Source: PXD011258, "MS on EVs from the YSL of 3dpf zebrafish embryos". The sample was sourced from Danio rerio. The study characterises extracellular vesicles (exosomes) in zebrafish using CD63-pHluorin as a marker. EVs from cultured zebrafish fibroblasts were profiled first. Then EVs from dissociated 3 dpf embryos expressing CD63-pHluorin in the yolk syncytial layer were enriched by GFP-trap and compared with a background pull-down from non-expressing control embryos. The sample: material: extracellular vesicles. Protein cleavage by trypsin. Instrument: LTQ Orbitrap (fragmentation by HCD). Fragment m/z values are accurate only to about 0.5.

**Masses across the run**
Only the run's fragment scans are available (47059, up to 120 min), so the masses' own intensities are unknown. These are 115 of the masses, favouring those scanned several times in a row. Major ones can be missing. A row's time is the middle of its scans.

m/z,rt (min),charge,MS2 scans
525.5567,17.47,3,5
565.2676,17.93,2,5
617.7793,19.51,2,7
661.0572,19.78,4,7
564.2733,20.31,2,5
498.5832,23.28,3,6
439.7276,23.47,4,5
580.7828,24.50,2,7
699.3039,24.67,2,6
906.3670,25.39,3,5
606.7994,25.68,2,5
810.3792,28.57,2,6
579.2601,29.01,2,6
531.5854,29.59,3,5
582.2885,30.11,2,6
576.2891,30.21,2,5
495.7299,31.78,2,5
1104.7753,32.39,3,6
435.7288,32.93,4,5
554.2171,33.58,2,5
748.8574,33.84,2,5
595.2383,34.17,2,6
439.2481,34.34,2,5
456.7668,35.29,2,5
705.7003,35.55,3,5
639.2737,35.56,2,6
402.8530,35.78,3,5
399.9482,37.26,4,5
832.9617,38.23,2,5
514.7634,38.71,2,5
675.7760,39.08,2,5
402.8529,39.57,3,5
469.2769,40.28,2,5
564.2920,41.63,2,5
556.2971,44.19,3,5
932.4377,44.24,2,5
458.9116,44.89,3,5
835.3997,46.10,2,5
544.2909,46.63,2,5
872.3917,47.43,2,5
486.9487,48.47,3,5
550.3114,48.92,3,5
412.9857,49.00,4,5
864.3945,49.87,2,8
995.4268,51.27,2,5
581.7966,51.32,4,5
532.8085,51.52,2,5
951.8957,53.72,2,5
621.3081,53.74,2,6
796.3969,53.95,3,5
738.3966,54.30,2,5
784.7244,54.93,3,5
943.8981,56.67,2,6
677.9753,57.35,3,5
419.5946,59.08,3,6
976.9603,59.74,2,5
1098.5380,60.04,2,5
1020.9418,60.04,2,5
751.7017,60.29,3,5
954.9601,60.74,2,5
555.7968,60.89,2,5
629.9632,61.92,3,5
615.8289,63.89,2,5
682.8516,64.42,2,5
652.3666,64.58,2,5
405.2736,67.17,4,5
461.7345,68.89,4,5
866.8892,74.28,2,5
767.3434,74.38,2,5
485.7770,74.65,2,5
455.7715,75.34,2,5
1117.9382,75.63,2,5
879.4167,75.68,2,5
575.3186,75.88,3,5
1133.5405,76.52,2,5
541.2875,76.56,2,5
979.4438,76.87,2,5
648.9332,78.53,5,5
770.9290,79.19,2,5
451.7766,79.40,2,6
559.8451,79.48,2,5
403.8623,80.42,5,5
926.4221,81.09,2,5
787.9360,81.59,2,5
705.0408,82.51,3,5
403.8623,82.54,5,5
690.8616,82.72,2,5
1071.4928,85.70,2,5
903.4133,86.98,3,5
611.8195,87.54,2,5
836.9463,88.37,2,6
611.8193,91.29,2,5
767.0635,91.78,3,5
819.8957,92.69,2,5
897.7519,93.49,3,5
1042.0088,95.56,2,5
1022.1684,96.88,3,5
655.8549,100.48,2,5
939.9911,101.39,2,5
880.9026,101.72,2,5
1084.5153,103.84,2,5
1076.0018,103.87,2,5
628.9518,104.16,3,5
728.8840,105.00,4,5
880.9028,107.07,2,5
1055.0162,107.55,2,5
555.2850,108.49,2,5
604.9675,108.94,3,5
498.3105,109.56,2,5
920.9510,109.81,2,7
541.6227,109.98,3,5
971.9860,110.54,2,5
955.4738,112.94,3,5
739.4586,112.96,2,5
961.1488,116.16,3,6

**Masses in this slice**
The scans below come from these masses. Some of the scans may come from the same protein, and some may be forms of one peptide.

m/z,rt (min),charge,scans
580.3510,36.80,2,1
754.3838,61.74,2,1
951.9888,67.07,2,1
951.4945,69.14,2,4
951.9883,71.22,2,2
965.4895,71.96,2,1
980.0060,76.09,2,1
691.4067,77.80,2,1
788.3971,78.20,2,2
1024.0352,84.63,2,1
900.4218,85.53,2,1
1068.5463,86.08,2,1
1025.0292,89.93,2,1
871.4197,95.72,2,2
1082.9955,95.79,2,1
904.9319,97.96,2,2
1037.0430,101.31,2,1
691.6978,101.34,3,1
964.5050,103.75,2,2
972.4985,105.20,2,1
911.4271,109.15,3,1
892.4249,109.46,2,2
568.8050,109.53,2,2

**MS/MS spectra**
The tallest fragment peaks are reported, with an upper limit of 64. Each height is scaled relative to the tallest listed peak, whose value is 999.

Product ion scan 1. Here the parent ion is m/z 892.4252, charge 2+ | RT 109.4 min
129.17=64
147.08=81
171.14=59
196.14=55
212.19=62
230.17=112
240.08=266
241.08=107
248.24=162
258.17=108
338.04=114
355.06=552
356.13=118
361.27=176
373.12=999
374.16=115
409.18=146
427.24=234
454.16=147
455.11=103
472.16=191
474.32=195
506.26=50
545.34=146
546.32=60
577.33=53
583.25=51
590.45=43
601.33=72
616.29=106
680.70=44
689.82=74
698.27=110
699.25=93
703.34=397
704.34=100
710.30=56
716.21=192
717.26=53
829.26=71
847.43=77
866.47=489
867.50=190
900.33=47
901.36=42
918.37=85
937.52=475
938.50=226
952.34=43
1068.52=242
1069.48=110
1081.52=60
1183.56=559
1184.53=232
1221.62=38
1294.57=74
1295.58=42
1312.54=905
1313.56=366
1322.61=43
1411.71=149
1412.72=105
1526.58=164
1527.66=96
Suggested sequence: none found

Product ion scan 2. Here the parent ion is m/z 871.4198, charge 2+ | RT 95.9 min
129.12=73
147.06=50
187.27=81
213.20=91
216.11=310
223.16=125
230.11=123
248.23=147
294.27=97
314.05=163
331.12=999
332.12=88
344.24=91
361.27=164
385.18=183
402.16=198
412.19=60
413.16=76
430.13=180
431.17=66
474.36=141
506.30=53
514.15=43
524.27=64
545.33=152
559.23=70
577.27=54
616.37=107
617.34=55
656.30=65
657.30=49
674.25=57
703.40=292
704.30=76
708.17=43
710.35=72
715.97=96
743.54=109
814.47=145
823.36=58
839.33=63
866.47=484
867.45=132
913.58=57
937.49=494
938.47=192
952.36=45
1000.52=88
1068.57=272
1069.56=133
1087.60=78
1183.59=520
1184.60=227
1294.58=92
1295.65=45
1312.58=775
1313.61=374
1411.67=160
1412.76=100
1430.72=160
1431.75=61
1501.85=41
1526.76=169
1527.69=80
Suggested sequence: TNDVEDMAYSAALLTK (prob. 99%)
Peak labels: 129.12 y1-H2O+, 147.06 y1+, 216.11 b2+, 230.11 y2-H2O+, 248.23 y2+, 314.05 b3-NH3+, 331.12 b3+, 344.24 y3-NH3+, 361.27 y3+, 402.16 a4+, 412.19 b4-H2O+, 413.16 b4-NH3+, 430.13 b4+, 431.17 b4+ isotope, 474.36 y4+, 545.33 y5+, 559.23 b5+, 616.37 y6+, 617.34 y6+ isotope, 656.30 b6-H2O+, 674.25 b6+, 703.40 y7+, 704.30 y7+ isotope, 866.47 y8+, 867.45 y8+ isotope, 937.49 y9+, 938.47 y9+ isotope, 1068.57 y10+, 1069.56 y10+ isotope, 1183.59 y11+, 1184.60 y11+ isotope, 1294.58 y12-H2O+, 1312.58 y12+, 1313.61 y12+ isotope, 1411.67 y13+, 1412.76 y13+ isotope, 1526.76 y14+, 1527.69 y14+ isotope

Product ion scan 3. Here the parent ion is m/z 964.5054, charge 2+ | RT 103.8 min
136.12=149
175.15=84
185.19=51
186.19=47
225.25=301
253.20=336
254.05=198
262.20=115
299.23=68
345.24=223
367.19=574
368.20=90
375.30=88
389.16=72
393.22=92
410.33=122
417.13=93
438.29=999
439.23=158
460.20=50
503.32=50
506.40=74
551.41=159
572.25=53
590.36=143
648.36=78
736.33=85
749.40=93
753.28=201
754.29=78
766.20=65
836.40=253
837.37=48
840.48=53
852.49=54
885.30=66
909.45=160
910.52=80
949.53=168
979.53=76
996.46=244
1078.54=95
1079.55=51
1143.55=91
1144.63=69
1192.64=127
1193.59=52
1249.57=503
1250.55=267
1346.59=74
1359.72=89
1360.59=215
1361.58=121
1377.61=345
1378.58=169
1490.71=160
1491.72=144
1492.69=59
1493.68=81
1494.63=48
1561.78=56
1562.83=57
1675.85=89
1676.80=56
Suggested sequence: (+26)-ILNALQGNEISTSTDPTK (prob. 90%)
Peak labels: 225.25 a2+, 253.20 b2+, 345.24 y3+, 367.19 b3+, 368.20 b3+ isotope, 410.33 a4+, 438.29 b4+, 439.23 b4+ isotope, 460.20 y4+, 551.41 b5+, 648.36 y6+, 736.33 b7+, 749.40 y7+, 836.40 y8+, 837.37 y8+ isotope, 949.53 y9+, 979.53 b9+, 1078.54 y10+, 1079.55 y10+ isotope, 1192.64 y11+, 1193.59 y11+ isotope, 1249.57 y12+, 1250.55 y12+ isotope, 1359.72 y13-H2O+, 1360.59 y13-NH3+, 1361.58 y13-NH3+ isotope, 1377.61 y13+, 1378.58 y13+ isotope, 1490.71 y14+, 1491.72 y14+ isotope, 1561.78 y15+, 1562.83 y15+ isotope, 1675.85 y16+, 1676.80 y16+ isotope

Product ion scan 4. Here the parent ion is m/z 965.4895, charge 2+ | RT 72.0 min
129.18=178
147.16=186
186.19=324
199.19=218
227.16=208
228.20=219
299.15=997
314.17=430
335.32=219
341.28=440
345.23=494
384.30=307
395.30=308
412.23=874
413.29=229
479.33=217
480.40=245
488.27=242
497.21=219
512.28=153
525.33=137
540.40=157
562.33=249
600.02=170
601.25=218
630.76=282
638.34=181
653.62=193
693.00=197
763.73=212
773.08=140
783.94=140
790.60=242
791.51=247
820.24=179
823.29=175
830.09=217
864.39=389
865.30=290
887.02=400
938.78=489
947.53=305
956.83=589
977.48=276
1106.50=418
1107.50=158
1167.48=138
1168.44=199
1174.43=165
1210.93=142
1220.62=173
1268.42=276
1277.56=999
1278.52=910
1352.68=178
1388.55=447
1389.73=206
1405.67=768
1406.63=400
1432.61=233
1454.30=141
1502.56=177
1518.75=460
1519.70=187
Suggested sequence: ILNALQGNEIS(fo)TSTDPTK (prob. 25%); ILNALQGNEISTS(fo)TDPTK (prob. 20%); ILNALQGNEIST(fo)STDPTK (prob. 20%); ILNALQGNEISTST(fo)DPTK (prob. 15%)
Peak labels, taking the likeliest candidate: 129.18 y1-H2O+, 147.16 y1+, 199.19 a2+, 227.16 b2+, 341.28 b3+, 345.23 y3+, 384.30 a4+, 395.30 b4-NH3+, 412.23 b4+, 413.29 b4+ isotope, 480.40 y9-H2O++, 525.33 b5+, 864.39 y8+, 956.83 p-H2O++, 977.48 y9+, 1106.50 y10+, 1107.50 y10+ isotope, 1220.62 y11+, 1277.56 y12+, 1278.52 y12+ isotope, 1352.68 b13-NH3+, 1405.67 y13+, 1406.63 y13+ isotope, 1518.75 y14+, 1519.70 y14+ isotope

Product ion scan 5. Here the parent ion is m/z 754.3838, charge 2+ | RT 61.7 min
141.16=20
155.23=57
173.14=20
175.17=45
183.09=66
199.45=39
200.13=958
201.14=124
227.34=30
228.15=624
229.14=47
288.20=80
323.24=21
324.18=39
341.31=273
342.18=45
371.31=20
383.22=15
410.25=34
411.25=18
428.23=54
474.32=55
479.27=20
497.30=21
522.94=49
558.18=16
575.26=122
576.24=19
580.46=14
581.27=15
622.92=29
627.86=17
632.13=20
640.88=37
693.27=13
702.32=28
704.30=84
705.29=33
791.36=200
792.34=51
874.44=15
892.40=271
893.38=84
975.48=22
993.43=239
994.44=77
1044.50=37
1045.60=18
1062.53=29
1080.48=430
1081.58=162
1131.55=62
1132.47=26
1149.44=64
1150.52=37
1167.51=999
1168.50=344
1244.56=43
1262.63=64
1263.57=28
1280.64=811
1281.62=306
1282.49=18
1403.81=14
Suggested sequence: NILSSTTSETGELR (prob. 99%)
Peak labels: 175.17 y1+, 200.13 a2+, 228.15 b2+, 288.20 y2+, 323.24 b3-H2O+, 324.18 b3-NH3+, 341.31 b3+, 410.25 b4-H2O+, 428.23 b4+, 474.32 y4+, 575.26 y5+, 576.24 y5+ isotope, 640.88 y12++, 704.30 y6+, 705.29 y6+ isotope, 791.36 y7+, 792.34 y7+ isotope, 874.44 y8-H2O+, 892.40 y8+, 893.38 y8+ isotope, 975.48 y9-H2O+, 993.43 y9+, 994.44 y9+ isotope, 1062.53 y10-H2O+, 1080.48 y10+, 1081.58 y10+ isotope, 1149.44 y11-H2O+, 1167.51 y11+, 1168.50 y11+ isotope, 1262.63 y12-H2O+, 1280.64 y12+, 1281.62 y12+ isotope

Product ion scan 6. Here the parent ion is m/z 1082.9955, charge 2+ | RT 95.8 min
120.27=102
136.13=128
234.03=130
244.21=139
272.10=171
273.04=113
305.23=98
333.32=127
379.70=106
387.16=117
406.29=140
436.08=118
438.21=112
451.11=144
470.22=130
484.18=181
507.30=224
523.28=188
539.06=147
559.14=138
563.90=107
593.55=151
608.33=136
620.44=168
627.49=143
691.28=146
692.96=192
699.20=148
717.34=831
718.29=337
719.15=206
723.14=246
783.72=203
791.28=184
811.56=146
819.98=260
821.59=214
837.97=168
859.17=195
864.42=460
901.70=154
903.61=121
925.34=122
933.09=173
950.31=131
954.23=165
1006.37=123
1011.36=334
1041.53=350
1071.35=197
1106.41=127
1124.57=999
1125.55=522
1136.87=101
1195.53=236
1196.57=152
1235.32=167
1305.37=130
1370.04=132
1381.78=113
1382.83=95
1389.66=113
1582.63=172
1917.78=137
Suggested sequence: YSNAFSNDAAPYFPLTGDSK (prob. 99%)
Peak labels: 120.27 imm. F, 234.03 y2+, 406.29 y4+, 436.08 b4+, 507.30 y5+, 620.44 y6+, 691.28 y13++, 717.34 y7+, 718.29 y7+ isotope, 864.42 y8+, 1041.53 b10+, 1124.57 y10+, 1125.55 y10+ isotope, 1195.53 y11+, 1196.57 y11+ isotope, 1381.78 y13+, 1382.83 y13+ isotope, 1582.63 y15+

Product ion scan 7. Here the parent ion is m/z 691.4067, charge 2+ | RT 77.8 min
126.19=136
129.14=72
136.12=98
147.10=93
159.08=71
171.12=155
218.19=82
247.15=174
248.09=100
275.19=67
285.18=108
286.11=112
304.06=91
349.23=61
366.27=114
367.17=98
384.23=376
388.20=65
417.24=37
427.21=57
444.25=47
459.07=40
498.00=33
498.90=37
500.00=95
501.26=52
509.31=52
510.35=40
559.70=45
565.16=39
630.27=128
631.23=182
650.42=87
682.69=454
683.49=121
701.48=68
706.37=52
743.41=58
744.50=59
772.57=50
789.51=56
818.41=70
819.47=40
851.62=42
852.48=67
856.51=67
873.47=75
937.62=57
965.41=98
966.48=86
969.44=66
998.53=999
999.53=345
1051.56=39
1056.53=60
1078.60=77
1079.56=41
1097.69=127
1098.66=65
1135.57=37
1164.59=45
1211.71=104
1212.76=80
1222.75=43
Suggested sequence: (ac)-KNVPEASLIGLAK (prob. 80%); K(ac)NVPEASLIGLAK (prob. 10%)
Peak labels, taking the likeliest candidate: 129.14 y1-H2O+, 147.10 y1+, 171.12 b1+, 218.19 y2+, 285.18 b2+, 366.27 b3-H2O+, 384.23 b3+, 388.20 y4+, 500.00 y10++, 501.26 y5+, 682.69 p-H2O++, 701.48 y7+, 772.57 y8+, 998.53 y10+, 999.53 y10+ isotope, 1051.56 b10+, 1097.69 y11+, 1098.66 y11+ isotope, 1164.59 b11+, 1211.71 y12+, 1212.76 y12+ isotope

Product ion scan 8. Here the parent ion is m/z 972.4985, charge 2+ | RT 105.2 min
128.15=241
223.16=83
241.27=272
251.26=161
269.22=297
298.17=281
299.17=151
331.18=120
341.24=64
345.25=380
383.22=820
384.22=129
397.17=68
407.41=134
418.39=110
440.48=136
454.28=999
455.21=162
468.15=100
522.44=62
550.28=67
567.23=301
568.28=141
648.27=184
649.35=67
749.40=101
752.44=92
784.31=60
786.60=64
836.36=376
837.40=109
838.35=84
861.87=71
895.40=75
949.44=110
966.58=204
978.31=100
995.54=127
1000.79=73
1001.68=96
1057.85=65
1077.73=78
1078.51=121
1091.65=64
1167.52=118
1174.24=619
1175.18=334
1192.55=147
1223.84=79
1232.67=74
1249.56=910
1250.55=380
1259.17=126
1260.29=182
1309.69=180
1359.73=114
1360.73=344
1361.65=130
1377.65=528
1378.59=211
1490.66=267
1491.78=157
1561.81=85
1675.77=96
Relative to scan 3, this peptide measures about 15.99 Da heavier. The peaks in common include scan 3's y9+, y10+, y11+, y12+, y13+, y14+, y15+ and y16+. Shifted by that mass: scan 3's b2+ to 269.22, b3+ to 383.22, b4+ to 454.28, b5+ to 567.23, b7+ to 752.44.
Suggested sequence: (ac)-ILNALQGNEISTSTDPTK (prob. 75%)
Peak labels: 128.15 a1+, 241.27 a2+, 251.26 b2-H2O+, 269.22 b2+, 345.25 y3+, 383.22 b3+, 384.22 b3+ isotope, 454.28 b4+, 455.21 b4+ isotope, 550.28 b5-NH3+, 567.23 b5+, 568.28 b5+ isotope, 648.27 y6+, 649.35 y6+ isotope, 749.40 y7+, 752.44 b7+, 836.36 y8+, 837.40 y8+ isotope, 895.40 y17++, 949.44 y9+, 995.54 b9+, 1078.51 y10+, 1091.65 b10-NH3+, 1192.55 y11+, 1232.67 y12-NH3+, 1249.56 y12+, 1250.55 y12+ isotope, 1377.65 y13+, 1378.59 y13+ isotope, 1490.66 y14+, 1491.78 y14+ isotope, 1561.81 y15+, 1675.77 y16+

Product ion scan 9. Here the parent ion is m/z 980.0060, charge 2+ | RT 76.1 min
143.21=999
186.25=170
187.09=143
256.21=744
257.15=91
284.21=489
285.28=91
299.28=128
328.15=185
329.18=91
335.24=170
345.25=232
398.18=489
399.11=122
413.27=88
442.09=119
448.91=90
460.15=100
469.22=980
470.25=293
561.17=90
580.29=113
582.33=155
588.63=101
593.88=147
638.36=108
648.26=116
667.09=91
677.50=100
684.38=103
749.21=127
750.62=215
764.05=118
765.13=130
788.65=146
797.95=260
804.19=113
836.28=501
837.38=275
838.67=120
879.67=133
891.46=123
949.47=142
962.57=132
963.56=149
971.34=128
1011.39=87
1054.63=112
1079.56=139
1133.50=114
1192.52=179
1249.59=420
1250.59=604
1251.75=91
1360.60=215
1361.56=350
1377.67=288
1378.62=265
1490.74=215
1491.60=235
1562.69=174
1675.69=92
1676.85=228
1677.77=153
Against scan 3, this peptide measures about 31.00 Da heavier. The peaks in common include scan 3's y6+, y8+, y9+, y11+, y12+, y13+, y14+ and y16+. Moved by the same mass: that scan's b2+ to 284.21, b3+ to 398.18, b4+ to 469.22, b5+ to 582.33.
Suggested sequence: (cam)-ILNALQGNEISTSTDPTK (prob. 70%)
Peak labels: 143.21 a1+, 256.21 a2+, 284.21 b2+, 328.15 y3-NH3+, 345.25 y3+, 398.18 b3+, 399.11 b3+ isotope, 460.15 y4+, 469.22 b4+, 470.25 b4+ isotope, 561.17 y5+, 582.33 b5+, 648.26 y6+, 836.28 y8+, 837.38 y8+ isotope, 838.67 y16++, 949.47 y9+, 971.34 p-H2O++, 1192.52 y11+, 1249.59 y12+, 1360.60 y13-NH3+, 1377.67 y13+, 1378.62 y13+ isotope, 1490.74 y14+, 1491.60 y14+ isotope, 1675.69 y16+

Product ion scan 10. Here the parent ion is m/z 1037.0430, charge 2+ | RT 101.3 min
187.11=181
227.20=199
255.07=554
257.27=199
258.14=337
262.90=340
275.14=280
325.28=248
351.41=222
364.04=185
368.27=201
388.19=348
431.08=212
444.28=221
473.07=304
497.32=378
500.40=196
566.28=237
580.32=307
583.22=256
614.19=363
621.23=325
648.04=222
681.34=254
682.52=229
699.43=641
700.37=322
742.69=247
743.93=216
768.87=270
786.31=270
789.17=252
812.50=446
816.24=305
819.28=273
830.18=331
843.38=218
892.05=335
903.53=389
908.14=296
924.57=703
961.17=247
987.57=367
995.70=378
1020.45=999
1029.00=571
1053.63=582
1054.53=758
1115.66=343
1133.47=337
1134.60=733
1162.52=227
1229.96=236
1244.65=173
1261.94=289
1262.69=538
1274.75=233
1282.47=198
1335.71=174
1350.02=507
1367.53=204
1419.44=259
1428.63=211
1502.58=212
Suggested sequence: (+26)-VELESDIKLPEMTSSIQK (prob. 85%)
Peak labels: 227.20 a2+, 255.07 b2+, 257.27 y2-H2O+, 275.14 y2+, 368.27 b3+, 388.19 y3+, 497.32 b4+, 566.28 b5-H2O+, 681.34 b6-H2O+, 699.43 b6+, 700.37 b6+ isotope, 789.17 y14++, 812.50 b7+, 843.38 b15++, 1020.45 y9+, 1029.00 p-NH3++, 1053.63 b9+, 1133.47 y10+, 1244.65 y11-NH3+

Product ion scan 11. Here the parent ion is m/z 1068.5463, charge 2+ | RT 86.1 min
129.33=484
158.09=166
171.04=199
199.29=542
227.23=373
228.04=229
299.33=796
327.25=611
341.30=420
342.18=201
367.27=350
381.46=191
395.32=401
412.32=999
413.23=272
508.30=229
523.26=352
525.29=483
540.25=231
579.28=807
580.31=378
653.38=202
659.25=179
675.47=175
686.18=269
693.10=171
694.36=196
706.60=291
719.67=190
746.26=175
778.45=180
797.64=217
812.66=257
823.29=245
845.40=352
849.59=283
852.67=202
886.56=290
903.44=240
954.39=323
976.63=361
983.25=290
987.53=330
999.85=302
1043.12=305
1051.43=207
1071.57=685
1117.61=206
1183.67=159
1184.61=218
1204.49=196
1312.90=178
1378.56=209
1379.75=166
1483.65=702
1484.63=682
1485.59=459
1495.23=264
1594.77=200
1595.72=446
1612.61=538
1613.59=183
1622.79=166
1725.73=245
Suggested sequence: ILNALQGNEISTSTDPTKFS (prob. 99%)
Peak labels: 199.29 a2+, 227.23 b2+, 341.30 b3+, 395.32 b4-NH3+, 412.32 b4+, 413.23 b4+ isotope, 508.30 b5-NH3+, 525.29 b5+, 579.28 y5+, 580.31 y5+ isotope, 653.38 b6+, 694.36 y6+, 778.45 y7-NH3+, 1183.67 y11+, 1483.65 y14+, 1484.63 y14+ isotope, 1594.77 y15-NH3+

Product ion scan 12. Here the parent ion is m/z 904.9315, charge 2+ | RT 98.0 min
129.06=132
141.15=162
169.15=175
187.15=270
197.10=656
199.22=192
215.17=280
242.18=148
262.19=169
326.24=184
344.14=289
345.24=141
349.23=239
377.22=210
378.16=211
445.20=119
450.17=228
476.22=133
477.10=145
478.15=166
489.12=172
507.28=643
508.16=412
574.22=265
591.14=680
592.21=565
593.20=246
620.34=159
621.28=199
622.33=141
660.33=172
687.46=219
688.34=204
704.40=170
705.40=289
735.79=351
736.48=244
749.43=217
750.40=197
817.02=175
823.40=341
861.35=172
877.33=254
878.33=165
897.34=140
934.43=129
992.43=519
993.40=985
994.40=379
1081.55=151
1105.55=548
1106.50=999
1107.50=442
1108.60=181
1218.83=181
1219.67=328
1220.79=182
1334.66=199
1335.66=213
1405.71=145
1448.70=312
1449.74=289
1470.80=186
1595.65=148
Suggested sequence: (ac)-ATFNDILDQEIGTSDK (prob. 80%)
Peak labels: 129.06 y1-H2O+, 187.15 a2+, 197.10 b2-H2O+, 215.17 b2+, 262.19 y2+, 344.14 b3-H2O+, 349.23 y3+, 450.17 y4+, 476.22 b4+, 507.28 y5+, 574.22 b5-NH3+, 591.14 b5+, 620.34 y6+, 687.46 b6-NH3+, 704.40 b6+, 749.43 y7+, 877.33 y8+, 878.33 y8+ isotope, 992.43 y9+, 1105.55 y10+, 1218.83 y11+

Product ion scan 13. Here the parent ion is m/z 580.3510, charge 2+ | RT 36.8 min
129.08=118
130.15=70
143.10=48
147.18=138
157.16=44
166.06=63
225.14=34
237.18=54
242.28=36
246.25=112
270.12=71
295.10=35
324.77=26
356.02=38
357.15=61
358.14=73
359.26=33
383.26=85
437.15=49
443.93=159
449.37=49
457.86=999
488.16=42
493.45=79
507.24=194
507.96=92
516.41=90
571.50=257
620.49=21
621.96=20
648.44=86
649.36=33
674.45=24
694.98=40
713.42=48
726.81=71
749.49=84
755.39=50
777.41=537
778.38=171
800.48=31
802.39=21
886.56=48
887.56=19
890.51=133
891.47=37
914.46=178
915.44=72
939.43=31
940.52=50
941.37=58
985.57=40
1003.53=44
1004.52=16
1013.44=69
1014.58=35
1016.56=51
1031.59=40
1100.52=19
Suggested sequence: RIPPLAEHVK (prob. 99%)
Peak labels: 129.08 a1+ or y1-H2O+, 147.18 y1+, 242.28 a2+, 246.25 y2+, 270.12 b2+, 383.26 y3+, 457.86 b8++, 507.24 b9++, 571.50 p-H2O++, 620.49 a6+, 648.44 b6+, 649.36 b6+ isotope, 749.49 a7+, 777.41 b7+, 778.38 b7+ isotope, 886.56 a8+, 890.51 y8+, 891.47 y8+ isotope, 914.46 b8+, 915.44 b8+ isotope, 1003.53 y9+, 1004.52 y9+ isotope, 1013.44 b9+, 1014.58 b9+ isotope

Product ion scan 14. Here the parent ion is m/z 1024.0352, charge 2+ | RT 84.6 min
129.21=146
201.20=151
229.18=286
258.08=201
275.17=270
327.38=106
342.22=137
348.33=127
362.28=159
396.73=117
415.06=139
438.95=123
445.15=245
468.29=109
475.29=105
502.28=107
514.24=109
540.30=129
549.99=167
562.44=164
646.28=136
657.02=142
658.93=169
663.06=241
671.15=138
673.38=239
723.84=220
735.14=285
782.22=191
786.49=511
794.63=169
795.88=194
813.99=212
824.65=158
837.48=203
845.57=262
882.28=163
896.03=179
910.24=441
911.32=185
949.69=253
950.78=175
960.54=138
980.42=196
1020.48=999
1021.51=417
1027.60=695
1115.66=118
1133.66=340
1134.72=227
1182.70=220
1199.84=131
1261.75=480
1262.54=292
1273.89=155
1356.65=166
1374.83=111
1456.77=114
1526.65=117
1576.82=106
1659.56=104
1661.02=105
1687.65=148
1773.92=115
Relative to scan 10, this peptide measures about 26.02 Da lighter. Shared peaks include that scan's y2+, y9+ and y10+. Shifted by that mass: scan 10's b2+ to 229.18, b3+ to 342.22, b6+ to 673.38, b7+ to 786.49, b9+ to 1027.60.
Suggested sequence: VELESDIKLPEMTSSIQK (prob. 99%)
Peak labels: 129.21 y1-H2O+, 201.20 a2+, 229.18 b2+, 275.17 y2+, 342.22 b3+, 475.29 y4+, 540.30 b5-H2O+, 562.44 y5+, 673.38 b6+, 786.49 b7+, 910.24 y16++, 1020.48 y9+, 1021.51 y9+ isotope, 1027.60 b9+, 1115.66 y10-H2O+, 1133.66 y10+, 1134.72 y10+ isotope, 1261.75 y11+, 1374.83 y12+, 1576.82 y14+

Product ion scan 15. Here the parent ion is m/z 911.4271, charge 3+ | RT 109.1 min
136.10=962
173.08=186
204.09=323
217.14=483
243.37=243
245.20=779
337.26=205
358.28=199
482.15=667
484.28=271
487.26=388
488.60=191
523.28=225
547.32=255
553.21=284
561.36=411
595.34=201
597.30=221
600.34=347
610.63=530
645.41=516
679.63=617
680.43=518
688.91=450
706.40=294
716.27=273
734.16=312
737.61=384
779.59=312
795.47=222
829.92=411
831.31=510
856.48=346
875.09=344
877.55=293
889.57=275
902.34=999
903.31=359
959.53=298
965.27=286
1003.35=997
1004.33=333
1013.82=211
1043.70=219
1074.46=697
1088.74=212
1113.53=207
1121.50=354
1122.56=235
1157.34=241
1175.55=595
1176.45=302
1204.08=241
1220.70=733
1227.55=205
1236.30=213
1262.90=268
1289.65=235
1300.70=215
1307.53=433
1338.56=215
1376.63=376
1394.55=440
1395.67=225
Suggested sequence: (+26)-FAIEIHPTGEVSSYTATADYAYDGK (prob. 45%)
Peak labels: 136.10 imm. Y, 204.09 y2+, 217.14 a2+, 245.20 b2+, 358.28 b3+, 482.15 y4+, 487.26 b4+, 553.21 y5+, 561.36 b10++, 600.34 b5+, 645.41 b12-H2O++, 716.27 y6+, 779.59 b14++, 829.92 b15++, 831.31 y7+, 902.34 y8+, 903.31 y8+ isotope, 1003.35 y9+, 1004.33 y9+ isotope, 1074.46 y10+, 1121.50 b10+, 1122.56 b10+ isotope, 1157.34 y11-H2O+, 1175.55 y11+, 1176.45 y11+ isotope, 1220.70 b11+, 1289.65 b12-H2O+, 1307.53 b12+, 1338.56 y12+, 1394.55 b13+, 1395.67 b13+ isotope

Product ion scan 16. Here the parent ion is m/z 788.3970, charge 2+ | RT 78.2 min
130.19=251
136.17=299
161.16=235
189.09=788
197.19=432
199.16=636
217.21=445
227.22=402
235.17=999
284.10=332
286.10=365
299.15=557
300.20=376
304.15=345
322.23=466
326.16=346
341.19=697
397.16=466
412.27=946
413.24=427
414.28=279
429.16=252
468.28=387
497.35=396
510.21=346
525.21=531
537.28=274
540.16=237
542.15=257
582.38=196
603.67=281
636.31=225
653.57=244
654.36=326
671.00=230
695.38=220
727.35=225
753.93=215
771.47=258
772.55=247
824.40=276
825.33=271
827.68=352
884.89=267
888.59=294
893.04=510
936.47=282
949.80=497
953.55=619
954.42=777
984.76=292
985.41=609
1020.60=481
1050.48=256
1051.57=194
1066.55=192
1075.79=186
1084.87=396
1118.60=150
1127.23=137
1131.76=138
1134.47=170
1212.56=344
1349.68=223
Relative to scan 11, the neutral mass is about 560.30 Da lighter. The peaks in common include that scan's b2+, b3+, b4+ and b6+.
Suggested sequence: ILNALQGNEISTSTD (prob. 99%)
Peak labels: 199.16 a2+, 227.22 b2+, 235.17 y2+, 322.23 y3+, 341.19 b3+, 412.27 b4+, 497.35 a5+, 510.21 y5+, 636.31 b6-NH3+, 653.57 b6+, 824.40 b8+, 936.47 b9-NH3+, 953.55 b9+, 1066.55 b10+, 1349.68 y13+

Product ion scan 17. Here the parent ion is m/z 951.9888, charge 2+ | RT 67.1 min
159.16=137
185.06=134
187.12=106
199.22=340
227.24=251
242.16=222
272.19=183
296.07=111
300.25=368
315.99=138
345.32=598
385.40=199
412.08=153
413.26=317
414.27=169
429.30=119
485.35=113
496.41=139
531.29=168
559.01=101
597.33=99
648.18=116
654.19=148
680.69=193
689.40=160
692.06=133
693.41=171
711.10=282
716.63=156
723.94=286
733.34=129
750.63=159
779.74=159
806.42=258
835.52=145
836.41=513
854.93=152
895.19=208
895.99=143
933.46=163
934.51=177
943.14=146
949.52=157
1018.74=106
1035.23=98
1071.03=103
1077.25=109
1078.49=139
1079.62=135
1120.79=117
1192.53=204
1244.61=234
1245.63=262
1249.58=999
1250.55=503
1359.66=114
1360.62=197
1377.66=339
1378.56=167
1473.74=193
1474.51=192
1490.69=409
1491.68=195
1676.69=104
Relative to scan 3, this peptide measures about 25.03 Da lighter. The peaks in common include scan 3's y6+, y8+, y9+, y10+, y11+, y12+, y13+ and y14+. Moved by the same mass: scan 3's b4+ to 413.26.
Suggested sequence: ILN(deam)ALQGNEISTSTDPTK (prob. 95%)
Peak labels: 199.22 a2+, 227.24 b2+, 345.32 y3+, 385.40 a4+, 413.26 b4+, 648.18 y6+, 654.19 b6+, 689.40 y13++, 693.41 b7-H2O+, 836.41 y8+, 943.14 p-H2O++, 949.52 y9+, 1078.49 y10+, 1192.53 y11+, 1249.58 y12+, 1250.55 y12+ isotope, 1359.66 y13-H2O+, 1360.62 y13-NH3+, 1377.66 y13+, 1378.56 y13+ isotope, 1473.74 y14-NH3+, 1490.69 y14+, 1491.68 y14+ isotope, 1676.69 y16+

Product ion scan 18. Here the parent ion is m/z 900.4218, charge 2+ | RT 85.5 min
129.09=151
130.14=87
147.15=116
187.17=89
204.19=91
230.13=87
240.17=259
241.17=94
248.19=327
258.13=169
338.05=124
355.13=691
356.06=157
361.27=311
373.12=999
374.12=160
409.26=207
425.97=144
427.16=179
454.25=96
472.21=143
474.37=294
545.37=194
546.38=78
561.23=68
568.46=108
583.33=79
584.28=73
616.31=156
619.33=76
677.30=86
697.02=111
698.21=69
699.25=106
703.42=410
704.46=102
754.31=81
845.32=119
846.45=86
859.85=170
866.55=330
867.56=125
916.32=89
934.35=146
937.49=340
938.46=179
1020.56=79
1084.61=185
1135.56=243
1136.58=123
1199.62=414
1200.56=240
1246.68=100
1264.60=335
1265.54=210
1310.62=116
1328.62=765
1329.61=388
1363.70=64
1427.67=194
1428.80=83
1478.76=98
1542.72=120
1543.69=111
Suggested sequence: unassigned

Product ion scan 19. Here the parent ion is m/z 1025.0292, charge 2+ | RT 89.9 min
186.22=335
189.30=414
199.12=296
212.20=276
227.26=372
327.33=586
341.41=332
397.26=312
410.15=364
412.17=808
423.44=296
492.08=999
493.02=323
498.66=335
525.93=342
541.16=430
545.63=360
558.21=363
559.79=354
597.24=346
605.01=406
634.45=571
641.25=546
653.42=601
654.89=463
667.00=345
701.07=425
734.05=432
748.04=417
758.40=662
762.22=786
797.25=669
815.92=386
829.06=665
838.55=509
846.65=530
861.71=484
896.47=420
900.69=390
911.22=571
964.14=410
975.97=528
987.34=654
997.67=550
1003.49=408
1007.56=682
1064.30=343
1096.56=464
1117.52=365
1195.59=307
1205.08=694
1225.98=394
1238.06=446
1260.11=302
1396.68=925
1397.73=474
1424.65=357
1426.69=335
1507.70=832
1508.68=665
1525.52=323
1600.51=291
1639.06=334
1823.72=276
Relative to scan 11, this peptide measures about 87.03 Da lighter. The peaks in common include that scan's b2+, b4+ and b6+. Moved by the same mass: scan 11's y11+ to 1096.56 (y10+ here), y14+ to 1396.68 (y13+ here).
Suggested sequence: ILNALQGNEISTSTDPTKF (prob. 90%)
Peak labels: 199.12 a2+, 227.26 b2+, 412.17 b4+, 653.42 b6+, 896.47 y8+, 1096.56 y10+, 1396.68 y13+, 1397.73 y13+ isotope

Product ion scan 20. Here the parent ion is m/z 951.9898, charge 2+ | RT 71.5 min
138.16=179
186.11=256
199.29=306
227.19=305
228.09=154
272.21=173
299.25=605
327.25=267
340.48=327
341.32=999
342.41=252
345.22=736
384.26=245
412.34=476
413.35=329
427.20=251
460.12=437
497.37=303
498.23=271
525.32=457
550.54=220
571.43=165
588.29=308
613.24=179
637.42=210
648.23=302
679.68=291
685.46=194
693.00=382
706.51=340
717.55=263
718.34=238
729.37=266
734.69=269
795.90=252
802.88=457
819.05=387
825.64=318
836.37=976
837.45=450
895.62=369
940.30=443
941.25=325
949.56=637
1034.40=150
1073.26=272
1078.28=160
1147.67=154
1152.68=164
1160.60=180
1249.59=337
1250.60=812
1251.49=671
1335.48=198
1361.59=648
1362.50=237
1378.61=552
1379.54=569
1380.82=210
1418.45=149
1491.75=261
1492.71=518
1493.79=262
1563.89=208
Same precursor as scan 17, but 4 min later. A modification may sit on another residue here, which would move the fragments between the two sites. The peaks in common include that scan's b2+, y3+, y6+, y8+ and y9+.
Suggested sequence: ILNALQGN(deam)EISTSTDPTK (prob. 85%); ILNALQ(deam)GNEISTSTDPTK (prob. 10%)
Peak labels, taking the likeliest candidate: 199.29 a2+, 227.19 b2+, 327.25 y3-H2O+, 341.32 b3+, 345.22 y3+, 384.26 a4+, 412.34 b4+, 460.12 y4+, 497.37 a5+, 525.32 b5+, 648.23 y6+, 825.64 b8+, 836.37 y8+, 837.45 y8+ isotope, 895.62 y17++, 949.56 y9+, 1250.60 y12+, 1251.49 y12+ isotope, 1378.61 y13+, 1379.54 y13+ isotope, 1491.75 y14+

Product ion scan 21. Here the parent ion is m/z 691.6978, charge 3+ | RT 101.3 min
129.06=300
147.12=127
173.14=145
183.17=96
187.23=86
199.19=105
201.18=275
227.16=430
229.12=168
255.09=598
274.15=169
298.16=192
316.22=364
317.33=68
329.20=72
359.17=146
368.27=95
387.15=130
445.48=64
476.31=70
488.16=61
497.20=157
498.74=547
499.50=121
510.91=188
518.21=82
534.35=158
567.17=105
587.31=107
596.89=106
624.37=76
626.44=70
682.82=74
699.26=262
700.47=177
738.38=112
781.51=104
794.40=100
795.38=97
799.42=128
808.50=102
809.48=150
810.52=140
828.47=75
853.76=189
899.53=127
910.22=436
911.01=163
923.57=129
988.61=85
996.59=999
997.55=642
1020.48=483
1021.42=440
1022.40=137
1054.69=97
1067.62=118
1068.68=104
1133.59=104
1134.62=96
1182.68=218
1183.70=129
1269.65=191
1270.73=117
The same neutral mass as scan 10, at another charge and at about the same time. Recurring here: that scan's b2+, b3+, b4+, b6+, y9+ and y10+.
Suggested sequence: (+26)-VELESDIKLPEMTSSIQK (prob. 85%)
Peak labels: 129.06 y1-H2O+, 147.12 y1+, 227.16 a2+, 255.09 b2+, 368.27 b3+, 497.20 b4+, 510.91 y9++, 518.21 b9-H2O++, 699.26 b6+, 794.40 y7+, 853.76 y15++, 910.22 y16++, 923.57 y8+ or b8-NH3+, 1020.48 y9+, 1133.59 y10+

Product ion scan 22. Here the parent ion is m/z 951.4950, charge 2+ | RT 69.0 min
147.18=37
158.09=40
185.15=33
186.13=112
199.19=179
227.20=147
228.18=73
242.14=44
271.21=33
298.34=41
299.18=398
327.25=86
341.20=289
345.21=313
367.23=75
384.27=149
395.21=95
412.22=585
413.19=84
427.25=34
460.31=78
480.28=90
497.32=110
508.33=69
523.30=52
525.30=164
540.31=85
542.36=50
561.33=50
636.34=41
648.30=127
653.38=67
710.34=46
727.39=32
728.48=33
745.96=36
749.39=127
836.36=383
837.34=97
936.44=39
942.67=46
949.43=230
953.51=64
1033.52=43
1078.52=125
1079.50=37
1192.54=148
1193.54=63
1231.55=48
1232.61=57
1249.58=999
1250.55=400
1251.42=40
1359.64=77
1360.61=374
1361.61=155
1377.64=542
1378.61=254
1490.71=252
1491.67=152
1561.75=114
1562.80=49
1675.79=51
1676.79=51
Against scan 17, the neutral mass is about 0.99 Da lighter. Shared peaks include that scan's y6+, y8+, y9+, y10+, y11+, y12+, y13+ and y14+.
Suggested sequence: ILNALQGNEISTSTDPTK (prob. 99%)
Peak labels: 147.18 y1+, 199.19 a2+, 227.20 b2+, 327.25 y3-H2O+, 341.20 b3+, 345.21 y3+, 384.27 a4+, 395.21 b4-NH3+, 412.22 b4+, 413.19 b4+ isotope, 460.31 y4+, 497.32 a5+, 508.33 b5-NH3+, 525.30 b5+, 561.33 y5+, 636.34 b6-NH3+, 648.30 y6+, 653.38 b6+, 710.34 b7+, 745.96 y14++, 749.39 y7+, 836.36 y8+, 837.34 y8+ isotope, 936.44 b9-NH3+, 942.67 p-H2O++, 949.43 y9+, 953.51 b9+, 1078.52 y10+, 1079.50 y10+ isotope, 1192.54 y11+, 1193.54 y11+ isotope, 1231.55 y12-H2O+, 1232.61 y12-NH3+, 1249.58 y12+, 1250.55 y12+ isotope, 1359.64 y13-H2O+, 1360.61 y13-NH3+, 1361.61 y13-NH3+ isotope, 1377.64 y13+, 1378.61 y13+ isotope, 1490.71 y14+, 1491.67 y14+ isotope, 1561.75 y15+, 1562.80 y15+ isotope, 1675.79 y16+, 1676.79 y16+ isotope

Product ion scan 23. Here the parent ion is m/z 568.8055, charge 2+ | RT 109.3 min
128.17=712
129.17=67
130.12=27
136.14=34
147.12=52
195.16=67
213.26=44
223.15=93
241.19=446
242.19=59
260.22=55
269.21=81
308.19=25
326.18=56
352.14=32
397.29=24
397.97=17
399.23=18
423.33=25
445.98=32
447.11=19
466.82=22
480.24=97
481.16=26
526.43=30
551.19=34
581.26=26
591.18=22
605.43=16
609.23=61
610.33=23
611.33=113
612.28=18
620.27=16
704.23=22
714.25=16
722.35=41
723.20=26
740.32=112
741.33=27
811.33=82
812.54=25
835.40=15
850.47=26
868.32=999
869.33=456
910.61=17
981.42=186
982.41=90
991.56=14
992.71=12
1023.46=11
Suggested sequence: (ac)-LLGAEMGYLK (prob. 90%)
Peak labels: 128.17 a1+, 136.14 imm. Y, 147.12 y1+, 241.19 a2+, 260.22 y2+, 269.21 b2+, 308.19 b3-H2O+, 326.18 b3+, 397.29 b4+, 423.33 y3+, 480.24 y4+, 481.16 y4+ isotope, 611.33 y5+, 612.28 y5+ isotope, 722.35 y6-H2O+, 740.32 y6+, 741.33 y6+ isotope, 811.33 y7+, 850.47 y8-H2O+, 868.32 y8+, 869.33 y8+ isotope, 981.42 y9+, 982.41 y9+ isotope

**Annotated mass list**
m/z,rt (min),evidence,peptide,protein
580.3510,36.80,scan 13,RIPPLAEHVK,apobb.1
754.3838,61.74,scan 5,NILSSTTSETGELR,apobb.1
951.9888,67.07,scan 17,ILN(deam)ALQGNEISTSTDPTK,apobb.1
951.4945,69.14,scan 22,ILNALQGNEISTSTDPTK,apobb.1
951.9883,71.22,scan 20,ILNALQGN(deam)EISTSTDPTK (site uncertain),apobb.1
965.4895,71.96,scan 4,ILNALQGNEIS(fo)TSTDPTK (site uncertain),apobb.1
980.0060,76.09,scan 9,(cam)-ILNALQGNEISTSTDPTK (uncertain),"apobb.1, if the peptide is right"
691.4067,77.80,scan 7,(ac)-KNVPEASLIGLAK (site uncertain),apobb.1
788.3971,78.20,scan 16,ILNALQGNEISTSTD,apobb.1
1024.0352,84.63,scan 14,VELESDIKLPEMTSSIQK,apobb.1
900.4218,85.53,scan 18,unlabelled,-
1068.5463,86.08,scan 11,ILNALQGNEISTSTDPTKFS,apobb.1
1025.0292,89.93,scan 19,ILNALQGNEISTSTDPTKF,apobb.1
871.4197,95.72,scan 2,TNDVEDMAYSAALLTK,apobb.1
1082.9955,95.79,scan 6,YSNAFSNDAAPYFPLTGDSK,apobb.1
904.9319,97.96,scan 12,(ac)-ATFNDILDQEIGTSDK (uncertain),"apobb.1, if the peptide is right"
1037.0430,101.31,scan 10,(+26)-VELESDIKLPEMTSSIQK,apobb.1
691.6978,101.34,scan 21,(+26)-VELESDIKLPEMTSSIQK,apobb.1
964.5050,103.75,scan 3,(+26)-ILNALQGNEISTSTDPTK,apobb.1
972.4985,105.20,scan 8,(ac)-ILNALQGNEISTSTDPTK (uncertain),"apobb.1, if the peptide is right"
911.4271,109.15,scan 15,(+26)-FAIEIHPTGEVSSYTATADYAYDGK (only a guess),"apobb.1, if the peptide is right"
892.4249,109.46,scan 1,unlabelled,-
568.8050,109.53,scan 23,(ac)-LLGAEMGYLK,apobb.1

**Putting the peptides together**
- Scans 2, 3, 4, 5, 6, 7, 10, 11, 13, 14, 16, 17, 19, 20, 21, 22 and 23: 11 peptides of Apolipoprotein Bb, tandem duplicate 1 isoform X1 (apobb.1, A0A8M2B7H0). These scans cover residues 580-593, 596-615, 749-774, 921-930, 949-968, 1062-1074 and 1110-1127 of its 3739 residues. Scans 8, 9, 12 and 15 may belong here too.